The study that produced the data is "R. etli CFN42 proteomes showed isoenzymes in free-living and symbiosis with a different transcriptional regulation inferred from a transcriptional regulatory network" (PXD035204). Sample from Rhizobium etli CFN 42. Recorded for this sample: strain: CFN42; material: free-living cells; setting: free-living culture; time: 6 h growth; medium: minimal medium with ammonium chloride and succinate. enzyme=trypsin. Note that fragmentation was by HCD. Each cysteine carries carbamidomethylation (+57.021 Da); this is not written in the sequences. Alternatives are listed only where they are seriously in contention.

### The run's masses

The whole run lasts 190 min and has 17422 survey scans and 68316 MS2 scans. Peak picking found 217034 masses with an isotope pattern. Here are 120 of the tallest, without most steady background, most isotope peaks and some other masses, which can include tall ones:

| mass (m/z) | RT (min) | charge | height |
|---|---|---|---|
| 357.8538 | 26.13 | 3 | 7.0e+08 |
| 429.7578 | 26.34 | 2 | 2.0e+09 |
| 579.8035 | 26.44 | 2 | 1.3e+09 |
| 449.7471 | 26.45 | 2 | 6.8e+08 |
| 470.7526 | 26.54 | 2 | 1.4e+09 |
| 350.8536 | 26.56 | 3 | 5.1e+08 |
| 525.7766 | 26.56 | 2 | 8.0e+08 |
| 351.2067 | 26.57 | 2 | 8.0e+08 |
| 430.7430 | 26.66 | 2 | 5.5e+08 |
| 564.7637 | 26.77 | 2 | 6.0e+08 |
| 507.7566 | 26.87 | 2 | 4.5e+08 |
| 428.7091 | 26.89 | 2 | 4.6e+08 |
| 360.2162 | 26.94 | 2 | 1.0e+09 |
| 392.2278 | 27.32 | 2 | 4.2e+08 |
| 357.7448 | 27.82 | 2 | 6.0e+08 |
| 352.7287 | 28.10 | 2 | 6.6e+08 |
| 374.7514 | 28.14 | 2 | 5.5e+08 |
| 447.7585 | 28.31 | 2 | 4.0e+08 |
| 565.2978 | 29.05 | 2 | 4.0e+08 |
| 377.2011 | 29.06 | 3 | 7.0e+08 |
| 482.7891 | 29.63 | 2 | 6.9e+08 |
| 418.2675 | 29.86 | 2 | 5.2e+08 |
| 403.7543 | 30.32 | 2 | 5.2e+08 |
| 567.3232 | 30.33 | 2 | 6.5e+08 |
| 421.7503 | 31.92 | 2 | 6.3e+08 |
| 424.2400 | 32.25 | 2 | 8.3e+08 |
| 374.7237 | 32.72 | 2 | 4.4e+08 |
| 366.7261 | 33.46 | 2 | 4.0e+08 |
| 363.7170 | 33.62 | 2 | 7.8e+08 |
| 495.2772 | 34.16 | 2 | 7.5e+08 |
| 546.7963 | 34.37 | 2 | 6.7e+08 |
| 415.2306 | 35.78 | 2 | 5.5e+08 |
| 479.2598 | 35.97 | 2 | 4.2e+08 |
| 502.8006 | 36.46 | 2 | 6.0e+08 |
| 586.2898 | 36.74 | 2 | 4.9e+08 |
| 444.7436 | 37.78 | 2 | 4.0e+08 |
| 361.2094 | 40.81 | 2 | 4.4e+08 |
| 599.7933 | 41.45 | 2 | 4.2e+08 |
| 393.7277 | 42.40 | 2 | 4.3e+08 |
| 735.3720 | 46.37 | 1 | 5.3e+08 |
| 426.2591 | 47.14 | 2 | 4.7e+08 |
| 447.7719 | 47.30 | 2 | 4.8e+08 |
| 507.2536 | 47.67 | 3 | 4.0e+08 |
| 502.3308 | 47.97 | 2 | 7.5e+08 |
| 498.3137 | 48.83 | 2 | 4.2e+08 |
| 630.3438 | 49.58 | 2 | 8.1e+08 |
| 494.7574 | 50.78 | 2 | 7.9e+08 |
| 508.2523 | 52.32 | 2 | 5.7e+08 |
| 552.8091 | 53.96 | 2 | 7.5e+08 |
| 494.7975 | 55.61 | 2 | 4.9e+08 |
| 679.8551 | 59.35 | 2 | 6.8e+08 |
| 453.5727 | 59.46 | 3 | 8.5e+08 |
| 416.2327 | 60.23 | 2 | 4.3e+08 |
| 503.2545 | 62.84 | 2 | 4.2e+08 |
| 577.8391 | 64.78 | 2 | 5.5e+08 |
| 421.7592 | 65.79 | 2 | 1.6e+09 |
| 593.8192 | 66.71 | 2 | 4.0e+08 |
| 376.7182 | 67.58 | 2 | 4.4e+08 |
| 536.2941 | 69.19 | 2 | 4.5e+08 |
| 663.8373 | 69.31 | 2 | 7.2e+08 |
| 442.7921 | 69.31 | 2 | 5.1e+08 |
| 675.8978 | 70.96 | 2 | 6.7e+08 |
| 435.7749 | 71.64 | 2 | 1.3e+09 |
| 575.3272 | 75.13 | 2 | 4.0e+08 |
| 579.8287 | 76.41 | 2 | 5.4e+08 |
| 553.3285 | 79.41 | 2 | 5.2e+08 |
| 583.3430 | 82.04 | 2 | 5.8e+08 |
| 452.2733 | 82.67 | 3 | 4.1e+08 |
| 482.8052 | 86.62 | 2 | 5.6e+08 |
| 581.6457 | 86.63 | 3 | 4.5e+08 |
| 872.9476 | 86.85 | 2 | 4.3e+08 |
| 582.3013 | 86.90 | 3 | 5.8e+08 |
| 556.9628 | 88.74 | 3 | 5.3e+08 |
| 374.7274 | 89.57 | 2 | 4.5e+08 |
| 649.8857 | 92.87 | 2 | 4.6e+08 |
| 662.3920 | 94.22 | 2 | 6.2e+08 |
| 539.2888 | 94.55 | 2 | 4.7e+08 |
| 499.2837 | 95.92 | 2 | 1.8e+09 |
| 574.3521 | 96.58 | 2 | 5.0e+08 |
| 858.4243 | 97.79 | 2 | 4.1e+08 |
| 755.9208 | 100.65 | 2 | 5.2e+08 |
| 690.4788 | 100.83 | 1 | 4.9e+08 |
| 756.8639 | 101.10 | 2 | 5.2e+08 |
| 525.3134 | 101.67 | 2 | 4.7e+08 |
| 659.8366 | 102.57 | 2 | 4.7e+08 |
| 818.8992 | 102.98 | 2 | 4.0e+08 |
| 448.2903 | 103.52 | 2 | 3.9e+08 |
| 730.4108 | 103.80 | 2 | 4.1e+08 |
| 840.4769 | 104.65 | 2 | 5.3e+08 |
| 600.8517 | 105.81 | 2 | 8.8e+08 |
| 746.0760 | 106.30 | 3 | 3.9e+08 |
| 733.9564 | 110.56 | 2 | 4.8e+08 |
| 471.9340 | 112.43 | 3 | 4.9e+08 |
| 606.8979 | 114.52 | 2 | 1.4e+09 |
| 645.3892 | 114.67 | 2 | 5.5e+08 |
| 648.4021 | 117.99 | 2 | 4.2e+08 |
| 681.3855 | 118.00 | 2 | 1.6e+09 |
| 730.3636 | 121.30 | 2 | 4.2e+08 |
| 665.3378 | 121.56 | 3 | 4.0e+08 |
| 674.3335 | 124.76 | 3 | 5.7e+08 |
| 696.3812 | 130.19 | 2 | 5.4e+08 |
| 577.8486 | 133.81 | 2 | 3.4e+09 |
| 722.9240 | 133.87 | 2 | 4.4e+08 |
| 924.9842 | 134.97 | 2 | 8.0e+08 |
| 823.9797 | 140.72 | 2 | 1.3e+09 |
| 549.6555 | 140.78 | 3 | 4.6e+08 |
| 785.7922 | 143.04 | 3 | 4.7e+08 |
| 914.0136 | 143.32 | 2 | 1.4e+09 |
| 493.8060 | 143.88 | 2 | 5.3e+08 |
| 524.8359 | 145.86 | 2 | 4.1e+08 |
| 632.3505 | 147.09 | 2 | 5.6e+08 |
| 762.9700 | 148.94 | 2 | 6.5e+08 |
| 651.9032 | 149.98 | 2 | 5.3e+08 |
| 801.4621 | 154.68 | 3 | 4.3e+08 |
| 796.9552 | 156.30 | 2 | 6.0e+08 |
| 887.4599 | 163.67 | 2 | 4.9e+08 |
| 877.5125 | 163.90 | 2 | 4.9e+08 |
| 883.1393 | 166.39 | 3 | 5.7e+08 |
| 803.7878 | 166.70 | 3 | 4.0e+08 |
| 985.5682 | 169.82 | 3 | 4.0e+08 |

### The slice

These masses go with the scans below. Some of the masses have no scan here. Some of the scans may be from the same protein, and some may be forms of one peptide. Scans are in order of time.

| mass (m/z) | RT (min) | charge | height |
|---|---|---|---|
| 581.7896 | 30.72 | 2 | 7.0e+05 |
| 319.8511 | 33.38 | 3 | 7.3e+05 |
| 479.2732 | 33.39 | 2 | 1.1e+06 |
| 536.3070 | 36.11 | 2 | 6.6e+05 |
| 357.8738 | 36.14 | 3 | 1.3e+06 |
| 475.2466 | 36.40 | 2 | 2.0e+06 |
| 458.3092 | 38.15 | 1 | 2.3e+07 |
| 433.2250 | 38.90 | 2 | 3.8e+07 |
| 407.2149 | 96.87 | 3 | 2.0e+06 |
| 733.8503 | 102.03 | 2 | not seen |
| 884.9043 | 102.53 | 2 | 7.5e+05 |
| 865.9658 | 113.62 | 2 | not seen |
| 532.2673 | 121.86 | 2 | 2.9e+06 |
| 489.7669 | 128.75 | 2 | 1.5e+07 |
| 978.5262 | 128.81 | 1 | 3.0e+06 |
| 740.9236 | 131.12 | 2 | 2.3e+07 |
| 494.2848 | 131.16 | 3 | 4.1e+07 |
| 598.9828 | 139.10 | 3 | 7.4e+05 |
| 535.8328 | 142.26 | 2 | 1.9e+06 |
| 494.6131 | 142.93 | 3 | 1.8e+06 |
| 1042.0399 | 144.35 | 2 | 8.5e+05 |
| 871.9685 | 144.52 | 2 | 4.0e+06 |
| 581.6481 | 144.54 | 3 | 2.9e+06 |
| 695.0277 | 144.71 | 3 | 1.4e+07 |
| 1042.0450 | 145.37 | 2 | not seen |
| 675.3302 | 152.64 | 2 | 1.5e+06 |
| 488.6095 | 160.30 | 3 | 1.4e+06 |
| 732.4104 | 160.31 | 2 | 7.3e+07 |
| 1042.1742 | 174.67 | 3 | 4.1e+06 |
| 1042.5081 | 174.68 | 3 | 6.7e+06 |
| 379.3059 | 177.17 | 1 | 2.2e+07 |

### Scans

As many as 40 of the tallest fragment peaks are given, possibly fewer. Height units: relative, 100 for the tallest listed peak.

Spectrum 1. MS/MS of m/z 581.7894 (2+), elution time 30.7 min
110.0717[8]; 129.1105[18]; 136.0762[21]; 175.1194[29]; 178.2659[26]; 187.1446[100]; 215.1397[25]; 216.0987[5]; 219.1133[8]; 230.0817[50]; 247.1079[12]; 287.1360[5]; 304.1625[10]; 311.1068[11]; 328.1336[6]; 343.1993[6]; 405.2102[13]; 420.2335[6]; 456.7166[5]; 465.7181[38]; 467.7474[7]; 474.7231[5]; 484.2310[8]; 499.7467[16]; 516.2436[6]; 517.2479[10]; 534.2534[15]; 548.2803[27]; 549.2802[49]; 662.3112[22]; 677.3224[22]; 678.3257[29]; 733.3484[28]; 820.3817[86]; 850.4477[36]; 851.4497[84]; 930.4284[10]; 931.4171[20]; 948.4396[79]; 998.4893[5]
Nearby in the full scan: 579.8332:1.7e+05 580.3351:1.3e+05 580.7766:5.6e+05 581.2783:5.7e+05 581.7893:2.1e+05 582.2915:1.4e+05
Likeliest peptide: TLQSAQETER, 99%
From: Hypothetical conserved protein (RHE_CH04113, Q2K2T0)
Fragment matches:
187.1446,a2
820.3817,y7
948.4396,y8
465.7181,y8-H2O^2
175.1194,y1
733.3484,y6
215.1397,b2
662.3112,y5
931.4171,y8-NH3
534.2534,y4
405.2102,y3
304.1625,y2
930.4284,y8-H2O
516.2436,y4-H2O
343.1993,b3
216.0987,internal QS
287.1360,y2-NH3
474.7231,y8^2

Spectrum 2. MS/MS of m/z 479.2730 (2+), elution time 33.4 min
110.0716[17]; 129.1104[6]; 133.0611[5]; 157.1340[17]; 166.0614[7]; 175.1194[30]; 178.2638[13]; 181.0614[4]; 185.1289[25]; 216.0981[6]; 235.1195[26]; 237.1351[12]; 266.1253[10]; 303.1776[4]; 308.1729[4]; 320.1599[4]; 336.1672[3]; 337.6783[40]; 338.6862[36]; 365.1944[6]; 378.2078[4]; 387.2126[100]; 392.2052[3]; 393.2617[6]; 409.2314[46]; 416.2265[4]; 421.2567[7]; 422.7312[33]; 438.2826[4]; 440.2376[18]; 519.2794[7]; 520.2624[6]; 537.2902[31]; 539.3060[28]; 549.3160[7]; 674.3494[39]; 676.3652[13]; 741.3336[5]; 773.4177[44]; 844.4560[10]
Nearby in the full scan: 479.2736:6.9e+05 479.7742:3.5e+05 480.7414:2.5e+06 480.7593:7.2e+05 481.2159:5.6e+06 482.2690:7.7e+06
Likeliest peptide: IAVHQPHR, 99%
From: UDP-N-acetylmuramate--L-alanine ligase (murC, Q2K6C2)
Fragment matches:
387.2126,y6^2
409.2314,y3
773.4177,y6
337.6783,y5^2
674.3494,y5
422.7312,y7^2
537.2902,y4
175.1194,y1
235.1195,internal PH
185.1289,b2
157.1340,a2
110.0716,imm(H)
237.1351,internal VH
266.1253,internal HQ
844.4560,y7
549.3160,b5
421.2567,b4
519.2794,y4-H2O
520.2624,y4-NH3
393.2617,a4
365.1944,internal VHQ
308.1729,internal AVH
392.2052,y3-NH3

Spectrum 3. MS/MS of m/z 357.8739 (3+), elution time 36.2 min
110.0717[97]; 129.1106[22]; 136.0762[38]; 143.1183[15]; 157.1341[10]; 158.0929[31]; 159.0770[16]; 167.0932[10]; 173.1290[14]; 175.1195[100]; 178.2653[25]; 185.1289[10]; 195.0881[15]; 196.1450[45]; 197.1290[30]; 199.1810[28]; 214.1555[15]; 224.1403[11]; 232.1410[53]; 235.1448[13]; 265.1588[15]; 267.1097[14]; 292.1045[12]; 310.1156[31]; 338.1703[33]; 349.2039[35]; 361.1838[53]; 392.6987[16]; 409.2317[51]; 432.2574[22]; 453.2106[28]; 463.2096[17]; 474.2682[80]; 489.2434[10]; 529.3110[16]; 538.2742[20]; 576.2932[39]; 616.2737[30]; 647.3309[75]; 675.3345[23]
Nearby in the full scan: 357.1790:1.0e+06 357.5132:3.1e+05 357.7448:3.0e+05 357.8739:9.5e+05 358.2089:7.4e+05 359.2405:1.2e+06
Likeliest peptide: IIAVHQ[Deamidated]PHR, 98%
From: UDP-N-acetylmuramate--L-alanine ligase (murC, Q2K6C2)
Fragment matches:
175.1195,y1
110.0717,imm(H)
409.2317,y3
338.1703,y5^2
158.0929,y1-NH3
199.1810,a2
675.3345,y5
538.2742,y4

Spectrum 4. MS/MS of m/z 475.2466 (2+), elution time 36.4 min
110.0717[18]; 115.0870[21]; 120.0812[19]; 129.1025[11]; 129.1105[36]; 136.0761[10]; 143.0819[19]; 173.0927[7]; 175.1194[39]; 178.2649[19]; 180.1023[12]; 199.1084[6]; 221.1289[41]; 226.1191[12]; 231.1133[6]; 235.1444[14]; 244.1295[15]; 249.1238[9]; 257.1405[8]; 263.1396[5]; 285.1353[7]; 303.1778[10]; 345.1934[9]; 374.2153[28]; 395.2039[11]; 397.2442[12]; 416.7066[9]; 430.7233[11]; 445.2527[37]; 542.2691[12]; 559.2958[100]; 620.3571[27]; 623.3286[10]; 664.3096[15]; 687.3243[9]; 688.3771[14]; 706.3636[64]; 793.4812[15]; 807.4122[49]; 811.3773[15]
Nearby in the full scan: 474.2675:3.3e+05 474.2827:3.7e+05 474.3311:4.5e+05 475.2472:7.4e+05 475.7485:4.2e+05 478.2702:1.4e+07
Likeliest peptide: AATFNAAQR, 99%
From: Adenine deaminase 2 (ade2, Q2K4Q9)
Fragment matches:
559.2958,y5
706.3636,y6
807.4122,y7
221.1289,internal TF-CO
175.1194,y1
445.2527,y4
374.2153,y3
115.0870,a2
120.0812,imm(F)
143.0819,b2
244.1295,b3
542.2691,y5-NH3
226.1191,b3-H2O
430.7233,y8-H2O^2
395.2039,y7-H2O^2
303.1778,y2
249.1238,internal TF
173.0927,internal AT
231.1133,internal TF-H2O

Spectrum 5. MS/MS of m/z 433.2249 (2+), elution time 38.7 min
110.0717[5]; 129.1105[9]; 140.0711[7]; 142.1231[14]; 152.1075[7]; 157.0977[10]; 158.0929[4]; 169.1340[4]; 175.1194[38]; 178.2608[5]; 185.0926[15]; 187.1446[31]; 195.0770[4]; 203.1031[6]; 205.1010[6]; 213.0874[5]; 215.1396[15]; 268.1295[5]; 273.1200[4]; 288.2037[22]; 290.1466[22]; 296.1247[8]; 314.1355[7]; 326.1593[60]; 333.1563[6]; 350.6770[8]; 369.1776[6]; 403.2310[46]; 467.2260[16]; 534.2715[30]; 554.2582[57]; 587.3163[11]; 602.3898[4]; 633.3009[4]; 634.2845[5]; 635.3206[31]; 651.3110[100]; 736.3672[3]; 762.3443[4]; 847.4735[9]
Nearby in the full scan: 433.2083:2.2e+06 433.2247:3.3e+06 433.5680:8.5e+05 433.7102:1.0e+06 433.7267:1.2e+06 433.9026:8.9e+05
Likeliest peptide: LTPSYER, 70%
From: Hypothetical conserved protein (RHE_CH04113, Q2K2T0), if the peptide is right
Fragment matches:
651.3110,y5
326.1593,y5^2
554.2582,y4
175.1194,y1
187.1446,a2
467.2260,y3
215.1396,b2
185.0926,internal PS
157.0977,internal PS-CO
634.2845,y5-NH3
633.3009,y5-H2O
158.0929,y1-NH3

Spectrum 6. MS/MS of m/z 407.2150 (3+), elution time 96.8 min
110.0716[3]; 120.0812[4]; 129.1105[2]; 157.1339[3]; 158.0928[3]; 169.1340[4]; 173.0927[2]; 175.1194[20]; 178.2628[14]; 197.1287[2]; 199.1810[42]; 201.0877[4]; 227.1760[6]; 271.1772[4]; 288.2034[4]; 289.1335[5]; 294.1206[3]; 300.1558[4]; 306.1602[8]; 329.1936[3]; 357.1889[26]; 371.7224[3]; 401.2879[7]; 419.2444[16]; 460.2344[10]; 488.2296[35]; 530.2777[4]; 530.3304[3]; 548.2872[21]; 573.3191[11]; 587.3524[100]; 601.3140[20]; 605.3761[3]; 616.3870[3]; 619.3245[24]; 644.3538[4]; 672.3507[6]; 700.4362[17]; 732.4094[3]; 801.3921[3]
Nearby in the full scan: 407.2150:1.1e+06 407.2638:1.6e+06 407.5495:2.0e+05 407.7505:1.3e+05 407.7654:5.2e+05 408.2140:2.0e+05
Likeliest peptide: RAEMLAELMR, 99%
From: UDP-N-acetylmuramate--L-alanine ligase (murC, Q2K6C2)
Fragment matches:
488.2296,b4
357.1889,b3
619.3245,y5
548.2872,y4
175.1194,y1
601.3140,b5
419.2444,y3
573.3191,a5
460.2344,a4
306.1602,y2
672.3507,b6
289.1335,y2-NH3
530.2777,y4-H2O
644.3538,a6
201.0877,internal AE
329.1936,a3
158.0928,y1-NH3
732.4094,y6
801.3921,b7
173.0927,internal AE-CO
Further peaks fit a co-eluting peptide: LIGEILR (2+, m/z 407.26): b2 227.1760, y2 288.2034, y3 401.2879, y4 530.3304, y5 587.3524, y6 700.4362

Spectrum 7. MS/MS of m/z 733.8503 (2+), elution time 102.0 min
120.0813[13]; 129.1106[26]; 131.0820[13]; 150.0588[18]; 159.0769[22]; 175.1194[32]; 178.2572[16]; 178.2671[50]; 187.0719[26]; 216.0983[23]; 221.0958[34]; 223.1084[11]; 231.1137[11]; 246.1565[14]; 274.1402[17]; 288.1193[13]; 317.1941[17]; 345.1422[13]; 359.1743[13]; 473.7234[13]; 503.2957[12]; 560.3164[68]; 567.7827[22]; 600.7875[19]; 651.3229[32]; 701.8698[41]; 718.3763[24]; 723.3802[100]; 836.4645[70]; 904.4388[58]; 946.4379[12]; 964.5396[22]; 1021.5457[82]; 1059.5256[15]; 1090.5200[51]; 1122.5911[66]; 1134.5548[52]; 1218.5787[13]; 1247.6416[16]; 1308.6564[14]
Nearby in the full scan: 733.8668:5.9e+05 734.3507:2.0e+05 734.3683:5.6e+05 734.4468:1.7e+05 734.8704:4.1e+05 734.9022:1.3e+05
Likeliest peptide: FTQWGEAETEIR, 90%
From: Adenine deaminase 2 (ade2, Q2K4Q9)
Fragment matches:
904.4388,y8
1090.5200,y9
175.1194,y1
718.3763,y6
600.7875,y10-H2O^2
359.1743,b3-H2O
120.0813,imm(F)
1218.5787,y10
231.1137,b2-H2O

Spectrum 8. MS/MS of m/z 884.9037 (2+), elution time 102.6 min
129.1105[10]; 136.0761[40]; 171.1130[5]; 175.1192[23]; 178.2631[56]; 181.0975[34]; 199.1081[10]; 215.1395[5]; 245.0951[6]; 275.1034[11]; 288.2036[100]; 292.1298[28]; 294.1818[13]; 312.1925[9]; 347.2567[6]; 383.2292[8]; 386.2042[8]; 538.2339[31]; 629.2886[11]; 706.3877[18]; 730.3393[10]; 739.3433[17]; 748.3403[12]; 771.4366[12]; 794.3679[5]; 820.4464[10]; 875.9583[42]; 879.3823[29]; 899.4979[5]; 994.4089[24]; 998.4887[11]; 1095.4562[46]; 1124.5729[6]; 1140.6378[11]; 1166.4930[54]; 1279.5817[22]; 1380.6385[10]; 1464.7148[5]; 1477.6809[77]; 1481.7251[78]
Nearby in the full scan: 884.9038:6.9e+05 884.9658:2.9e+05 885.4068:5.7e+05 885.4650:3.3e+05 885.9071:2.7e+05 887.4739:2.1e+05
Likeliest peptide: unidentified
Part of the spectrum fits: ELDRDQIQPASLDLR (2+, m/z 884.96): y1 175.1192, y2 288.2036, b5 629.2886, y7 771.4366, y8 899.4979, b8 998.4887, y10 1140.6378, b13 1481.7251

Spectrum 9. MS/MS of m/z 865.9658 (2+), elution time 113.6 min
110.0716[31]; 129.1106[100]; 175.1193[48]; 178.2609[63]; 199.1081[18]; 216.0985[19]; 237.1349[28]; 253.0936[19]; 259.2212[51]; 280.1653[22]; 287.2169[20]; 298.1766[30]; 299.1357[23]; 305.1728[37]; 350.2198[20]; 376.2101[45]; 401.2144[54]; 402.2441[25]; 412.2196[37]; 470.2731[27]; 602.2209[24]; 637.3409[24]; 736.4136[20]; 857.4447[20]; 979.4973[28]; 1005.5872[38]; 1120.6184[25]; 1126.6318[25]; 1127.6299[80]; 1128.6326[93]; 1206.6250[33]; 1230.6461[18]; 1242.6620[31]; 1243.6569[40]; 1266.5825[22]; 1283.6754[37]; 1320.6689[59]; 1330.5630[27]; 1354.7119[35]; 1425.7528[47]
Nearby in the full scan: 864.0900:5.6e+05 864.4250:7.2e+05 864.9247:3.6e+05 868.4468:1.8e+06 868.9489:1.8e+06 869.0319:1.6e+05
Likeliest peptide: PTVINGGIINAYGTNAR, 90%
From: UDP-N-acetylmuramate--L-alanine ligase (murC, Q2K6C2)
Fragment matches:
1320.6689,y13
175.1193,y1
1354.7119,b14-NH3
1206.6250,y12
298.1766,b3
979.4973,y9
280.1653,b3-H2O
857.4447,parent-NH3^2
199.1081,b2

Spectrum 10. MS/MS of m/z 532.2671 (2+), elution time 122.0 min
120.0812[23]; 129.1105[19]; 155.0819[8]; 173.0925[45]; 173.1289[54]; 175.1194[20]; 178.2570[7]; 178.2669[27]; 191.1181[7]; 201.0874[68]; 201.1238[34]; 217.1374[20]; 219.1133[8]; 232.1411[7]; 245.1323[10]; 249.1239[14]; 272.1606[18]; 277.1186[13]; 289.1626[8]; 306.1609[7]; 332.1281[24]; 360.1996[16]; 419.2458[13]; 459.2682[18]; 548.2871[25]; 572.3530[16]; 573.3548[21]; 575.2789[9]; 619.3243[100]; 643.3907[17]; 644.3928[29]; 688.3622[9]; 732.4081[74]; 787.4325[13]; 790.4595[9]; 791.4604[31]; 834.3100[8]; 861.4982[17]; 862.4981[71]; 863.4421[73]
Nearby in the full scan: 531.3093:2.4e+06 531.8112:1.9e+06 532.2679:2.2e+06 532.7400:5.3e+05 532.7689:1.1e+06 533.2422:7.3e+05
Against scan 6, the neutral mass is about 156.10 Da lighter. Recurring here: that scan's y1, y2, y3, y4, y5 and y6. Moved by the same mass: that scan's b3 to 201.0874 (b2 here), b4 to 332.1281 (b3 here).
Likeliest peptide: AEMLAELMR, 99%
From: UDP-N-acetylmuramate--L-alanine ligase (murC, Q2K6C2)
Fragment matches:
619.3243,y5
732.4081,y6
863.4421,y7
201.0874,b2
173.0925,a2
548.2871,y4
332.1281,b3
217.1374,internal ML-CO
175.1194,y1
419.2458,y3
245.1323,internal ML
306.1609,y2
Further peaks fit a co-eluting peptide: SIAFALVAGGR (2+, m/z 531.31): b2 201.1238, y2 232.1411, b3 272.1606, y3 289.1626, y4 360.1996, y5 459.2682, y6 572.3530, y7 643.3907, y8 790.4595, y9 861.4982

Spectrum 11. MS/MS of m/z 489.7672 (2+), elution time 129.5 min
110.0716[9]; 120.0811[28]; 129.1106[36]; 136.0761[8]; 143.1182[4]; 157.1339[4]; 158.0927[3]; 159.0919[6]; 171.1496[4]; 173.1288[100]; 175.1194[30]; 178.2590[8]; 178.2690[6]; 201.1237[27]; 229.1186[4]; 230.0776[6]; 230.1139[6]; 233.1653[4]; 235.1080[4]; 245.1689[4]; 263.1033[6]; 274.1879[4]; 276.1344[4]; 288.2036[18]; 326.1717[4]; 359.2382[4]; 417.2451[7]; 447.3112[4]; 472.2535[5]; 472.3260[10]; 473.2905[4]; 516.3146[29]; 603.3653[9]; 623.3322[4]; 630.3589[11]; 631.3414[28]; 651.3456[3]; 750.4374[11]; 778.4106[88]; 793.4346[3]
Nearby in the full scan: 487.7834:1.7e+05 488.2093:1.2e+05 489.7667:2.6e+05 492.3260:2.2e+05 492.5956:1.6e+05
Likeliest peptide: SIFDVEIR, 99%
From: UDP-N-acetylmuramate--L-alanine ligase (murC, Q2K6C2)
Fragment matches:
173.1288,a2
778.4106,y6
175.1194,y1
516.3146,y4
120.0811,imm(F)
631.3414,y5
201.1237,b2
288.2036,y2
417.2451,y3
263.1033,internal FD
229.1186,internal VE
235.1080,internal FD-CO
158.0927,y1-NH3

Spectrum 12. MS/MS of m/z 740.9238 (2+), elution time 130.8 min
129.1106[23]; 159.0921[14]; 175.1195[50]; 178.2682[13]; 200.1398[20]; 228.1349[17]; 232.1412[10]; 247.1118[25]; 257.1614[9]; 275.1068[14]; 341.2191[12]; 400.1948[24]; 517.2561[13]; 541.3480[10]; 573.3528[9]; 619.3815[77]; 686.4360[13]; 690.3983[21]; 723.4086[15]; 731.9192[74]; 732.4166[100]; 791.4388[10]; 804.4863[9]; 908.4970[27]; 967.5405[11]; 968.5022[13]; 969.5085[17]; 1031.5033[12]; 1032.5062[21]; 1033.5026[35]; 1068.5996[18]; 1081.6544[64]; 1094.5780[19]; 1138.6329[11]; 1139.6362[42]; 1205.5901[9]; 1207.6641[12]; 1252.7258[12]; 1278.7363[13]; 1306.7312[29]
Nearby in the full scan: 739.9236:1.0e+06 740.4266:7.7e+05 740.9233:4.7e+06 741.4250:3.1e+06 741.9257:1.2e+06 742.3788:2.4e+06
Likeliest peptide: QDRPNAILWLVR, 99%
From: Hypothetical conserved protein (RHE_CH04113, Q2K2T0)
Fragment matches:
732.4166,parent-NH3^2
619.3815,y10^2
731.9192,parent-H2O^2
1081.6544,y9
175.1195,y1
1306.7312,b11
908.4970,b8
400.1948,b3
1094.5780,b9
159.0921,imm(W)
1278.7363,a11
686.4360,y5
1207.6641,b10
573.3528,y4
257.1614,y2-NH3

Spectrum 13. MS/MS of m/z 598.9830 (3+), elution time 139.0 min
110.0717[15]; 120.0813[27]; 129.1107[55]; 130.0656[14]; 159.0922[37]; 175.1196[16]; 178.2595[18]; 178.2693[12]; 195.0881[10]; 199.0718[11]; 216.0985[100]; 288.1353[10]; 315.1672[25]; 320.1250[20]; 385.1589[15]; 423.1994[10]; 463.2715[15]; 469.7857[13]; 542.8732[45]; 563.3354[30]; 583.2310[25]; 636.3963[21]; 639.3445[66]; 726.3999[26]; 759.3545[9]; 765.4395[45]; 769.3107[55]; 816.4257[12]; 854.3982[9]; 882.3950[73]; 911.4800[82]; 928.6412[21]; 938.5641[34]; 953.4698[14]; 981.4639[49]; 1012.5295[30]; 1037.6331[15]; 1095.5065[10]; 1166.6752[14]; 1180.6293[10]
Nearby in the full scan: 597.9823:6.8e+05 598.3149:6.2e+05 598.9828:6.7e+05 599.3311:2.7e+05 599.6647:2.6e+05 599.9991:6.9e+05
Likeliest peptide: DGFVVPPAGSAMIAVAHR, 75%
From: Adenine deaminase 2 (ade2, Q2K4Q9), if the peptide is right
Fragment matches:
639.3445,y13^2
1012.5295,y10
120.0813,imm(F)
320.1250,b3
175.1196,y1
110.0717,imm(H)
1180.6293,y12

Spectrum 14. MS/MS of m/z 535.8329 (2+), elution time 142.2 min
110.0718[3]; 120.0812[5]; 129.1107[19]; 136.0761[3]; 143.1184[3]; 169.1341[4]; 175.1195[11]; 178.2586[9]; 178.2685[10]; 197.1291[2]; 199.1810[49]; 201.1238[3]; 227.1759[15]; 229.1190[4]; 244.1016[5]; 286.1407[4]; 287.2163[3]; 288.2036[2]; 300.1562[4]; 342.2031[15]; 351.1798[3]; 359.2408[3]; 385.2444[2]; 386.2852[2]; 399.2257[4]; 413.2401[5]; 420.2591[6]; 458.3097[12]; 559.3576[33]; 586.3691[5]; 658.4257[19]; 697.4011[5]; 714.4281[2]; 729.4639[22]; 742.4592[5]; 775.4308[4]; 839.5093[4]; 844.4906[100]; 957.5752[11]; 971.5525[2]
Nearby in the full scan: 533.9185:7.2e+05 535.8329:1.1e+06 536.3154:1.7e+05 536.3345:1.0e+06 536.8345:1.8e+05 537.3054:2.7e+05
Likeliest peptide: LLDAVTGLIR, 99%
From: Adenine deaminase 2 (ade2, Q2K4Q9)
Fragment matches:
844.4906,y8
199.1810,a2
559.3576,y5
729.4639,y7
658.4257,y6
227.1759,b2
342.2031,b3
458.3097,y4
957.5752,y9
175.1195,y1
413.2401,b4
300.1562,internal LDA
399.2257,internal LDAV
286.1407,internal DAV
229.1190,internal LD
201.1238,internal VT
288.2036,y2
385.2444,a4

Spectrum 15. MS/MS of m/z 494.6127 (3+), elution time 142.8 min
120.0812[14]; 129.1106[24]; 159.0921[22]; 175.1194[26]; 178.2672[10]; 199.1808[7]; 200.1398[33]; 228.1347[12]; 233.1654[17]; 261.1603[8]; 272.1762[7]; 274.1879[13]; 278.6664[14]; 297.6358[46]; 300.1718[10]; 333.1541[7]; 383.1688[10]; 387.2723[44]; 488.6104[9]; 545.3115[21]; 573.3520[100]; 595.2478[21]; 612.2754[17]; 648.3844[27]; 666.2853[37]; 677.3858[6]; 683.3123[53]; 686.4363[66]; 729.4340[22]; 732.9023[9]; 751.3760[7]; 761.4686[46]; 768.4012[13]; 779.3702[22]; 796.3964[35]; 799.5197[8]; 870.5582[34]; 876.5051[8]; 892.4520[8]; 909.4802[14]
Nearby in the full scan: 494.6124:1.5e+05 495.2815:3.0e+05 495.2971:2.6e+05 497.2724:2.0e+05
Compared with scan 12, this peptide measures about 0.98 Da heavier. Shared peaks include scan 12's y1, y4 and y5. Moved by the same mass: scan 12's b8 to 909.4802.
Likeliest peptide: QDRPN[Deamidated]AILWLVR, 95%
From: Hypothetical conserved protein (RHE_CH04113, Q2K2T0)
Fragment matches:
573.3520,y4
686.4363,y5
683.3123,b6
297.6358,b5-H2O^2
387.2723,y3
666.2853,b6-NH3
796.3964,b7
870.5582,y7
175.1194,y1
159.0921,imm(W)
779.3702,b7-NH3
595.2478,b5-NH3
612.2754,b5
278.6664,y4-NH3^2
909.4802,b8
274.1879,y2
768.4012,a7
300.1718,internal LW
383.1688,b3-NH3
488.6104,parent-H2O^3
799.5197,y6
892.4520,b8-NH3
272.1762,internal LW-CO
333.1541,b6-H2O^2
677.3858,y11^2

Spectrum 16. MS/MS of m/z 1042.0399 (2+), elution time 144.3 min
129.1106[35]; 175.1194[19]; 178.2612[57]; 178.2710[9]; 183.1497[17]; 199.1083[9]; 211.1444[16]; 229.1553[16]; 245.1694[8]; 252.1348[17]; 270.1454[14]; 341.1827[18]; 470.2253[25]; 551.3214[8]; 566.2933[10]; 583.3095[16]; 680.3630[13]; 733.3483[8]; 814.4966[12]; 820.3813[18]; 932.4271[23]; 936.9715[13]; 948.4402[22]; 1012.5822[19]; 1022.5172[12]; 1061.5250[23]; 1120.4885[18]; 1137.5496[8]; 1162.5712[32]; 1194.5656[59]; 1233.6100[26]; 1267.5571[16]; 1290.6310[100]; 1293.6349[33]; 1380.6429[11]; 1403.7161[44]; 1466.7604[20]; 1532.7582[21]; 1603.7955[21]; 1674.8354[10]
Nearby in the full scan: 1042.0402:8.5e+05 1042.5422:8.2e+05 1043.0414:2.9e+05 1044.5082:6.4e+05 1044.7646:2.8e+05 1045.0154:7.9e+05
Relative to scan 1, this peptide measures about 920.50 Da heavier. Recurring here: scan 1's y1, y6, y7 and y8.
Likeliest peptide: PLPTAAELGATLQSAQETER, 99%
From: Hypothetical conserved protein (RHE_CH04113, Q2K2T0)
Fragment matches:
1290.6310,y12
1403.7161,y13
1162.5712,y10
1233.6100,y11
470.2253,internal PTAAE
1061.5250,y9
948.4402,y8
1603.7955,y15
1532.7582,y14
175.1194,y1
341.1827,internal PTAA
820.3813,y7
252.1348,internal PTA-H2O
183.1497,a2
211.1444,b2
583.3095,internal PTAAEL
270.1454,internal PTA
936.9715,y18^2
680.3630,b7
1674.8354,y16
199.1083,internal PT
733.3483,y6
551.3214,b6

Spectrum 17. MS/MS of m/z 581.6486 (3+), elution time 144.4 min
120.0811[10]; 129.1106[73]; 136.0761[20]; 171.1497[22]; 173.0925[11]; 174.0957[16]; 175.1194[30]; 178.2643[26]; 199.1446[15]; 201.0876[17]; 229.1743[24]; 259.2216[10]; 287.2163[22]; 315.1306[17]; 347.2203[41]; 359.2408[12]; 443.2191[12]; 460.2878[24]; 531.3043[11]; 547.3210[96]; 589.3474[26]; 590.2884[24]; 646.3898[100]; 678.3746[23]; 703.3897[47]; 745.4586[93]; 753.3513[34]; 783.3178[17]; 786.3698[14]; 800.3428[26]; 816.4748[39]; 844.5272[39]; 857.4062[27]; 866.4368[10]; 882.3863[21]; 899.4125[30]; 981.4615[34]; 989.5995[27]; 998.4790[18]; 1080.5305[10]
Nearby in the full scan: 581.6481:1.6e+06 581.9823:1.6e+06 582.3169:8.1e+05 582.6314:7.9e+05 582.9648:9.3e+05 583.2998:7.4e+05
Likeliest peptide: AENLGDAEVVVVSTAIR, 99%
From: UDP-N-acetylmuramate--L-alanine ligase (murC, Q2K6C2)
Fragment matches:
646.3898,y6
547.3210,y5
745.4586,y7
844.5272,y8
981.4615,b10-NH3
899.4125,b9
175.1194,y1
800.3428,b8
460.2878,y4
171.1497,internal VV-CO
882.3863,b9-NH3
998.4790,b10
315.1306,b3
783.3178,b8-NH3
201.0876,b2
199.1446,internal VV
359.2408,y3
173.0925,a2
1080.5305,b11-NH3

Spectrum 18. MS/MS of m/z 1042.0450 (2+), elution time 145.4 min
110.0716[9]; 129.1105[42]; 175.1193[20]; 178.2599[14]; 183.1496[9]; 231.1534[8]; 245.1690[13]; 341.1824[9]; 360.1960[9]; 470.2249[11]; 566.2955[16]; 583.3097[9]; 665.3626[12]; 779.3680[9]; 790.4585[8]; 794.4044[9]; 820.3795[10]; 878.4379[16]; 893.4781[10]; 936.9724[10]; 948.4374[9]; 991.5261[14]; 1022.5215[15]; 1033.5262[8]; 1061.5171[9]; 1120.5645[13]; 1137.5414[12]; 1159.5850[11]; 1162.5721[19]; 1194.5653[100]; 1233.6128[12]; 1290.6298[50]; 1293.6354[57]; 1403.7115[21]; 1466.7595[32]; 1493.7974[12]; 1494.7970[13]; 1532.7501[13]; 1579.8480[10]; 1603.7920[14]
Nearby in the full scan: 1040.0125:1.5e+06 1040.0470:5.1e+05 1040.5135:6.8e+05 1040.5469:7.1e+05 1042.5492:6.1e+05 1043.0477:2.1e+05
The same precursor as scan 16. Recurring here: that scan's y9, y10, y11, y12, y13, y14, y15 and y18^2.
Likeliest peptide: PLPTAAELGATLQSAQETER, 90%
From: Hypothetical conserved protein (RHE_CH04113, Q2K2T0)
Fragment matches:
1290.6298,y12
1403.7115,y13
175.1193,y1
1162.5721,y10
1603.7920,y15
1532.7501,y14
1233.6128,y11
470.2249,internal PTAAE
820.3795,y7
936.9724,y18^2
583.3097,internal PTAAEL
948.4374,y8
183.1496,a2
341.1824,internal PTAA
1061.5171,y9
1033.5262,parent-NH3^2

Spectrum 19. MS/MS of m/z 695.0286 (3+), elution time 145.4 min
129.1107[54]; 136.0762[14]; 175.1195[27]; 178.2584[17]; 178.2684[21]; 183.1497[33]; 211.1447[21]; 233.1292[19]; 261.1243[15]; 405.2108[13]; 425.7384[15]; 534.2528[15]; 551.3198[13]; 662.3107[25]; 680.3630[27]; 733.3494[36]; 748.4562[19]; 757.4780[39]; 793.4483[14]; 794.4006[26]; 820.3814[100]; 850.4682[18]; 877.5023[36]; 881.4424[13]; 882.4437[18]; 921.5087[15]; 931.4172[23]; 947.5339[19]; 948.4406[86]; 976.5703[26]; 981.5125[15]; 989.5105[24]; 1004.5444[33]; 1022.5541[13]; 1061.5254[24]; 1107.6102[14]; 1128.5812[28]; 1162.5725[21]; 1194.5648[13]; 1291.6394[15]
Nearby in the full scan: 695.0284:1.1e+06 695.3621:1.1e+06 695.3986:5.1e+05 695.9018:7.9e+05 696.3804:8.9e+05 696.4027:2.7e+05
Same neutral mass as scan 16, at another charge. Recurring here: scan 16's b6, b7, y1, y6, y7, y8, y9 and y10.
Likeliest peptide: PLPTAAELGATLQSAQETER, 99%
From: Hypothetical conserved protein (RHE_CH04113, Q2K2T0)
Fragment matches:
820.3814,y7
948.4406,y8
733.3494,y6
1004.5444,b11-H2O
183.1497,a2
175.1195,y1
680.3630,b7
662.3107,y5
1061.5254,y9
931.4172,y8-NH3
1162.5725,y10
211.1447,b2
850.4682,b9
921.5087,b10
534.2528,y4
793.4483,b8
1022.5541,b11
405.2108,y3
551.3198,b6

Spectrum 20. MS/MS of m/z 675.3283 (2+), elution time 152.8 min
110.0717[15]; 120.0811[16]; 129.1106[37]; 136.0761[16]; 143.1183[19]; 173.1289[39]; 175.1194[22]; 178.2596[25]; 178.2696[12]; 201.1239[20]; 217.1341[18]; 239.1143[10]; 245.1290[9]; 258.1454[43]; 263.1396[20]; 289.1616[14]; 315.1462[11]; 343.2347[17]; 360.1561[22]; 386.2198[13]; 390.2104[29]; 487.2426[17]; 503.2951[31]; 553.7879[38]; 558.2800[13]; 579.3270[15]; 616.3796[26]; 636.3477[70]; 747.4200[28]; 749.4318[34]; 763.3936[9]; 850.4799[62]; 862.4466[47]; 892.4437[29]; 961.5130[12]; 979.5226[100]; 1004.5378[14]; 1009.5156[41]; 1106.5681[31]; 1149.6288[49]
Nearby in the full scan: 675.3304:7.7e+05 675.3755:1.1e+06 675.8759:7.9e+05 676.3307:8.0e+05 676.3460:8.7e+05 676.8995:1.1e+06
Likeliest peptide: GDAPFDMLITGGR, 99%
From: Adenine deaminase 2 (ade2, Q2K4Q9)
Fragment matches:
862.4466,y8
1009.5156,y9
553.7879,y10^2
1106.5681,y10
503.2951,y5
390.2104,y4
747.4200,y7
616.3796,y6
175.1194,y1
360.1561,internal PFD
120.0811,imm(F)
289.1616,y3

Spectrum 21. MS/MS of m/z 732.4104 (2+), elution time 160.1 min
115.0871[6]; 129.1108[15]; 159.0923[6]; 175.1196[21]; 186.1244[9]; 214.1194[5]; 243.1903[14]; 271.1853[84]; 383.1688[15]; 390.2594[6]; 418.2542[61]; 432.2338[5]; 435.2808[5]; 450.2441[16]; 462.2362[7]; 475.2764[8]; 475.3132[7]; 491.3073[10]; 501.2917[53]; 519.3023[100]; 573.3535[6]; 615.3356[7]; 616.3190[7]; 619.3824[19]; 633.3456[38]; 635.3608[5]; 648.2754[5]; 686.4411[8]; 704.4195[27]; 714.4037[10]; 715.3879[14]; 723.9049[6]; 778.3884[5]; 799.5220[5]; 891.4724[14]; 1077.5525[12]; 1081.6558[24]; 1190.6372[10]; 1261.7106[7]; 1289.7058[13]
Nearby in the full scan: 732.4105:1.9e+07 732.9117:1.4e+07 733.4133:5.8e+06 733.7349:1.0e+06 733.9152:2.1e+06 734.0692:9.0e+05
Relative to scan 12, this peptide measures about 17.03 Da lighter. Shared peaks include that scan's y1, y4, y5, y9 and y10^2. Moved by the same mass: scan 12's b3 to 383.1688, b8 to 891.4724, b9 to 1077.5525, b10 to 1190.6372, b11 to 1289.7058.
Likeliest peptide: [Gln->pyro-Glu]-QDRPNAILWLVR, 99%
From: Hypothetical conserved protein (RHE_CH04113, Q2K2T0)
Fragment matches:
1081.6558,y9
175.1196,y1
619.3824,y10^2
383.1688,b3
891.4724,b8
1289.7058,b11
1077.5525,b9
1190.6372,b10
686.4411,y5
1261.7106,a11
159.0923,imm(W)
723.9049,parent-NH3^2
573.3535,y4
799.5220,y6
648.2754,b6-NH3
778.3884,b7

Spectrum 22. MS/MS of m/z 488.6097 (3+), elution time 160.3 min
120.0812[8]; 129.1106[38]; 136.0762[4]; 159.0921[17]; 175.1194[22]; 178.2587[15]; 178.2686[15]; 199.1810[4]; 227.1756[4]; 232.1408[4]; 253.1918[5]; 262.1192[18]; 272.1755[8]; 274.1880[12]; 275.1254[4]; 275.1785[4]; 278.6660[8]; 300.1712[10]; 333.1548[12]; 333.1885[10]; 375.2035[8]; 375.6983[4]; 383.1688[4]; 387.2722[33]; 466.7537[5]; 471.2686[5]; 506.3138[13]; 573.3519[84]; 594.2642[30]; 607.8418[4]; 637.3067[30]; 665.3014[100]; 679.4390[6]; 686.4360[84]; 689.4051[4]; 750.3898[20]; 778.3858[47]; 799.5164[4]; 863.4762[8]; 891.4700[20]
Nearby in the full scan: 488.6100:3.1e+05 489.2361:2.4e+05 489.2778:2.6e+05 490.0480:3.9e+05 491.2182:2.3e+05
Same neutral mass as scan 21, in a different charge state and at about the same time. Shared peaks include scan 21's b3, b7, b8, y1, y4, y5 and y6.
Likeliest peptide: [Gln->pyro-Glu]-QDRPNAILWLVR, 99%
From: Hypothetical conserved protein (RHE_CH04113, Q2K2T0)
Fragment matches:
665.3014,b6
686.4360,y5
573.3519,y4
778.3858,b7
387.2722,y3
637.3067,a6
594.2642,b5
175.1194,y1
750.3898,a7
891.4700,b8
159.0921,imm(W)
333.1548,b6^2
274.1880,y2
300.1712,internal LW
278.6660,y4-NH3^2
272.1755,internal LW-CO
863.4762,a8
799.5164,y6
199.1810,internal IL-CO
227.1756,internal IL
383.1688,b3

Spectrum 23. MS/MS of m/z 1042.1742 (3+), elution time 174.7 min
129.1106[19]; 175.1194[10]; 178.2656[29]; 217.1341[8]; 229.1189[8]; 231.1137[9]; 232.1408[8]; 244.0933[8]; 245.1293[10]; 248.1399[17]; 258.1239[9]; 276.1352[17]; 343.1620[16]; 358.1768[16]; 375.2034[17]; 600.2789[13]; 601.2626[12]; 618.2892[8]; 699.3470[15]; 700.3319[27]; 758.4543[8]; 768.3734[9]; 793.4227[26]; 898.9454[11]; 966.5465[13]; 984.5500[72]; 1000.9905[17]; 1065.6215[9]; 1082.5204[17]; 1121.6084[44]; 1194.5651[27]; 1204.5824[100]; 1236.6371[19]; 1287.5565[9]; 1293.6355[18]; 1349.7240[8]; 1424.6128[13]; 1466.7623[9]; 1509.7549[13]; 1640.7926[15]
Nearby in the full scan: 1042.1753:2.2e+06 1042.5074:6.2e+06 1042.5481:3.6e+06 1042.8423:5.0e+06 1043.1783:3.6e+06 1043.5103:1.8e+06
Likeliest peptide: QFVENVPFYGFGVMCLDHPEVQSLVGR, 99%
From: UDP-N-acetylmuramate--L-alanine ligase (murC, Q2K6C2)
Fragment matches:
1204.5824,y21^2
984.5500,y9
1121.6084,y10
700.3319,b6-NH3
1236.6371,y11
375.2034,b3
248.1399,a2
276.1352,b2
1000.9905,y18^2
1082.5204,y19^2
358.1768,b3-NH3
343.1620,internal VEN
1640.7926,y14
699.3470,b6-H2O
1509.7549,y13
600.2789,b5-H2O
966.5465,y9-H2O
601.2626,b5-NH3
898.9454,y16^2
245.1293,internal PF
175.1194,y1
258.1239,b2-H2O
758.4543,y7
229.1189,internal VE
232.1408,y2
1349.7240,y12
217.1341,internal PF-CO
244.0933,internal EN
618.2892,b5

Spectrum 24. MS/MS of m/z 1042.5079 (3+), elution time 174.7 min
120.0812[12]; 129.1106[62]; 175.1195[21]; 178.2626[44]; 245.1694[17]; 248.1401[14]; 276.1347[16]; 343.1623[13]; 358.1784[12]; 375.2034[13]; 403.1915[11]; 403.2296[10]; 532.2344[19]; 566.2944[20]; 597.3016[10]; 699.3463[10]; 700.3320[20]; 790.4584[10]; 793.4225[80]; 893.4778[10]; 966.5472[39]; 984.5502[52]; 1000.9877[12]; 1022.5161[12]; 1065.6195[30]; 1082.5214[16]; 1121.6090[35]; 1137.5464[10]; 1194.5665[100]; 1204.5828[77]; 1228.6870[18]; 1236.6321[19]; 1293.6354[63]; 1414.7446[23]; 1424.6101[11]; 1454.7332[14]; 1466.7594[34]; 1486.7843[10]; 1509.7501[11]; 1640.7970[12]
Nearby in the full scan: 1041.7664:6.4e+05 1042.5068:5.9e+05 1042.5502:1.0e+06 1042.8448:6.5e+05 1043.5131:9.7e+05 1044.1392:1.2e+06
Likeliest peptide: QFVENVPFYGFGVMCLDHPEVQSLVGR isolated at M+1, 90%
From: UDP-N-acetylmuramate--L-alanine ligase (murC, Q2K6C2)
Fragment matches:
1204.5828,y21^2
984.5502,y9
966.5472,y9-H2O
1121.6090,y10
175.1195,y1
700.3320,b6-NH3
1236.6321,y11
276.1347,b2
1082.5214,y19^2
248.1401,a2
375.2034,b3
343.1623,internal VEN
1640.7970,y14
358.1784,b3-NH3
120.0812,imm(F)
1000.9877,y18^2
1509.7501,y13
699.3463,b6-H2O

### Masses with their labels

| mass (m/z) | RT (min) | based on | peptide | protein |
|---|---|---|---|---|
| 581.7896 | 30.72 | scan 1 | TLQSAQETER | Hypothetical conserved protein (Q2K2T0) |
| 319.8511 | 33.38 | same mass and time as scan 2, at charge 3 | IAVHQPHR | murC |
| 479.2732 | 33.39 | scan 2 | IAVHQPHR | murC |
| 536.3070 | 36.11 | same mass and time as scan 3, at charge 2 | IIAVHQ[Deamidated]PHR | murC |
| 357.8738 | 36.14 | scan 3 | IIAVHQ[Deamidated]PHR | murC |
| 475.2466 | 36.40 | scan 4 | AATFNAAQR | ade2 |
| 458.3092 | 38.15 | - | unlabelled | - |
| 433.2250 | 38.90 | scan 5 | LTPSYER (uncertain) | Hypothetical conserved protein (Q2K2T0), if the peptide is right |
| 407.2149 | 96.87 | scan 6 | RAEMLAELMR | murC |
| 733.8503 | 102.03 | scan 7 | FTQWGEAETEIR | ade2 |
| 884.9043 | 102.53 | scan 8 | unlabelled | - |
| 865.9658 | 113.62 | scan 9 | PTVINGGIINAYGTNAR | murC |
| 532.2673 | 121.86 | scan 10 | AEMLAELMR | murC |
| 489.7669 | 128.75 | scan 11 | SIFDVEIR | murC |
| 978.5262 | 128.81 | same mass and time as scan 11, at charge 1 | SIFDVEIR | murC |
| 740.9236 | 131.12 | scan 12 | QDRPNAILWLVR | Hypothetical conserved protein (Q2K2T0) |
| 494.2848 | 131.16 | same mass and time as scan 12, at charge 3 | QDRPNAILWLVR | Hypothetical conserved protein (Q2K2T0) |
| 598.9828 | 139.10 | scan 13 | DGFVVPPAGSAMIAVAHR (uncertain) | ade2, if the peptide is right |
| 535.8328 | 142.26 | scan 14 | LLDAVTGLIR | ade2 |
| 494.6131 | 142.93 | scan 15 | QDRPN[Deamidated]AILWLVR | Hypothetical conserved protein (Q2K2T0) |
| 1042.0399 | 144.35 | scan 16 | PLPTAAELGATLQSAQETER | Hypothetical conserved protein (Q2K2T0) |
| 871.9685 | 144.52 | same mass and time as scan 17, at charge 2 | AENLGDAEVVVVSTAIR | murC |
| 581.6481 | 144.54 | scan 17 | AENLGDAEVVVVSTAIR | murC |
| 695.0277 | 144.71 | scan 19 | PLPTAAELGATLQSAQETER | Hypothetical conserved protein (Q2K2T0) |
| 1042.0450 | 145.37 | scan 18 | PLPTAAELGATLQSAQETER | Hypothetical conserved protein (Q2K2T0) |
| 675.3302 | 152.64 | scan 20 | GDAPFDMLITGGR | ade2 |
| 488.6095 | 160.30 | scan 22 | [Gln->pyro-Glu]-QDRPNAILWLVR | Hypothetical conserved protein (Q2K2T0) |
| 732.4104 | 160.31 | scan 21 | [Gln->pyro-Glu]-QDRPNAILWLVR | Hypothetical conserved protein (Q2K2T0) |
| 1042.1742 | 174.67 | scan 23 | QFVENVPFYGFGVMCLDHPEVQSLVGR | murC |
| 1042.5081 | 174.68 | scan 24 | QFVENVPFYGFGVMCLDHPEVQSLVGR isolated at M+1 | murC |
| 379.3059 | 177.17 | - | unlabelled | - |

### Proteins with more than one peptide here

- Scans 1, 12, 15, 16, 18, 19, 21 and 22: 3 peptides of Hypothetical conserved protein (RHE_CH04113, Q2K2T0). These scans cover residues 102-113 and 176-195 of its 233 residues. Scan 5 may belong here too.
- Scans 2, 3, 6, 9, 10, 11, 17, 23 and 24: 8 peptides of UDP-N-acetylmuramate--L-alanine ligase (murC, Q2K6C2). These scans cover residues 61-77, 96-105, 136-152, 203-229, 258-265 and 359-367 of its 471 residues.
- Scans 4, 7, 14 and 20: 4 peptides of Adenine deaminase 2 (ade2, Q2K4Q9). These scans cover residues 27-49, 321-329 and 418-429 of its 595 residues. Scan 13 may belong here too.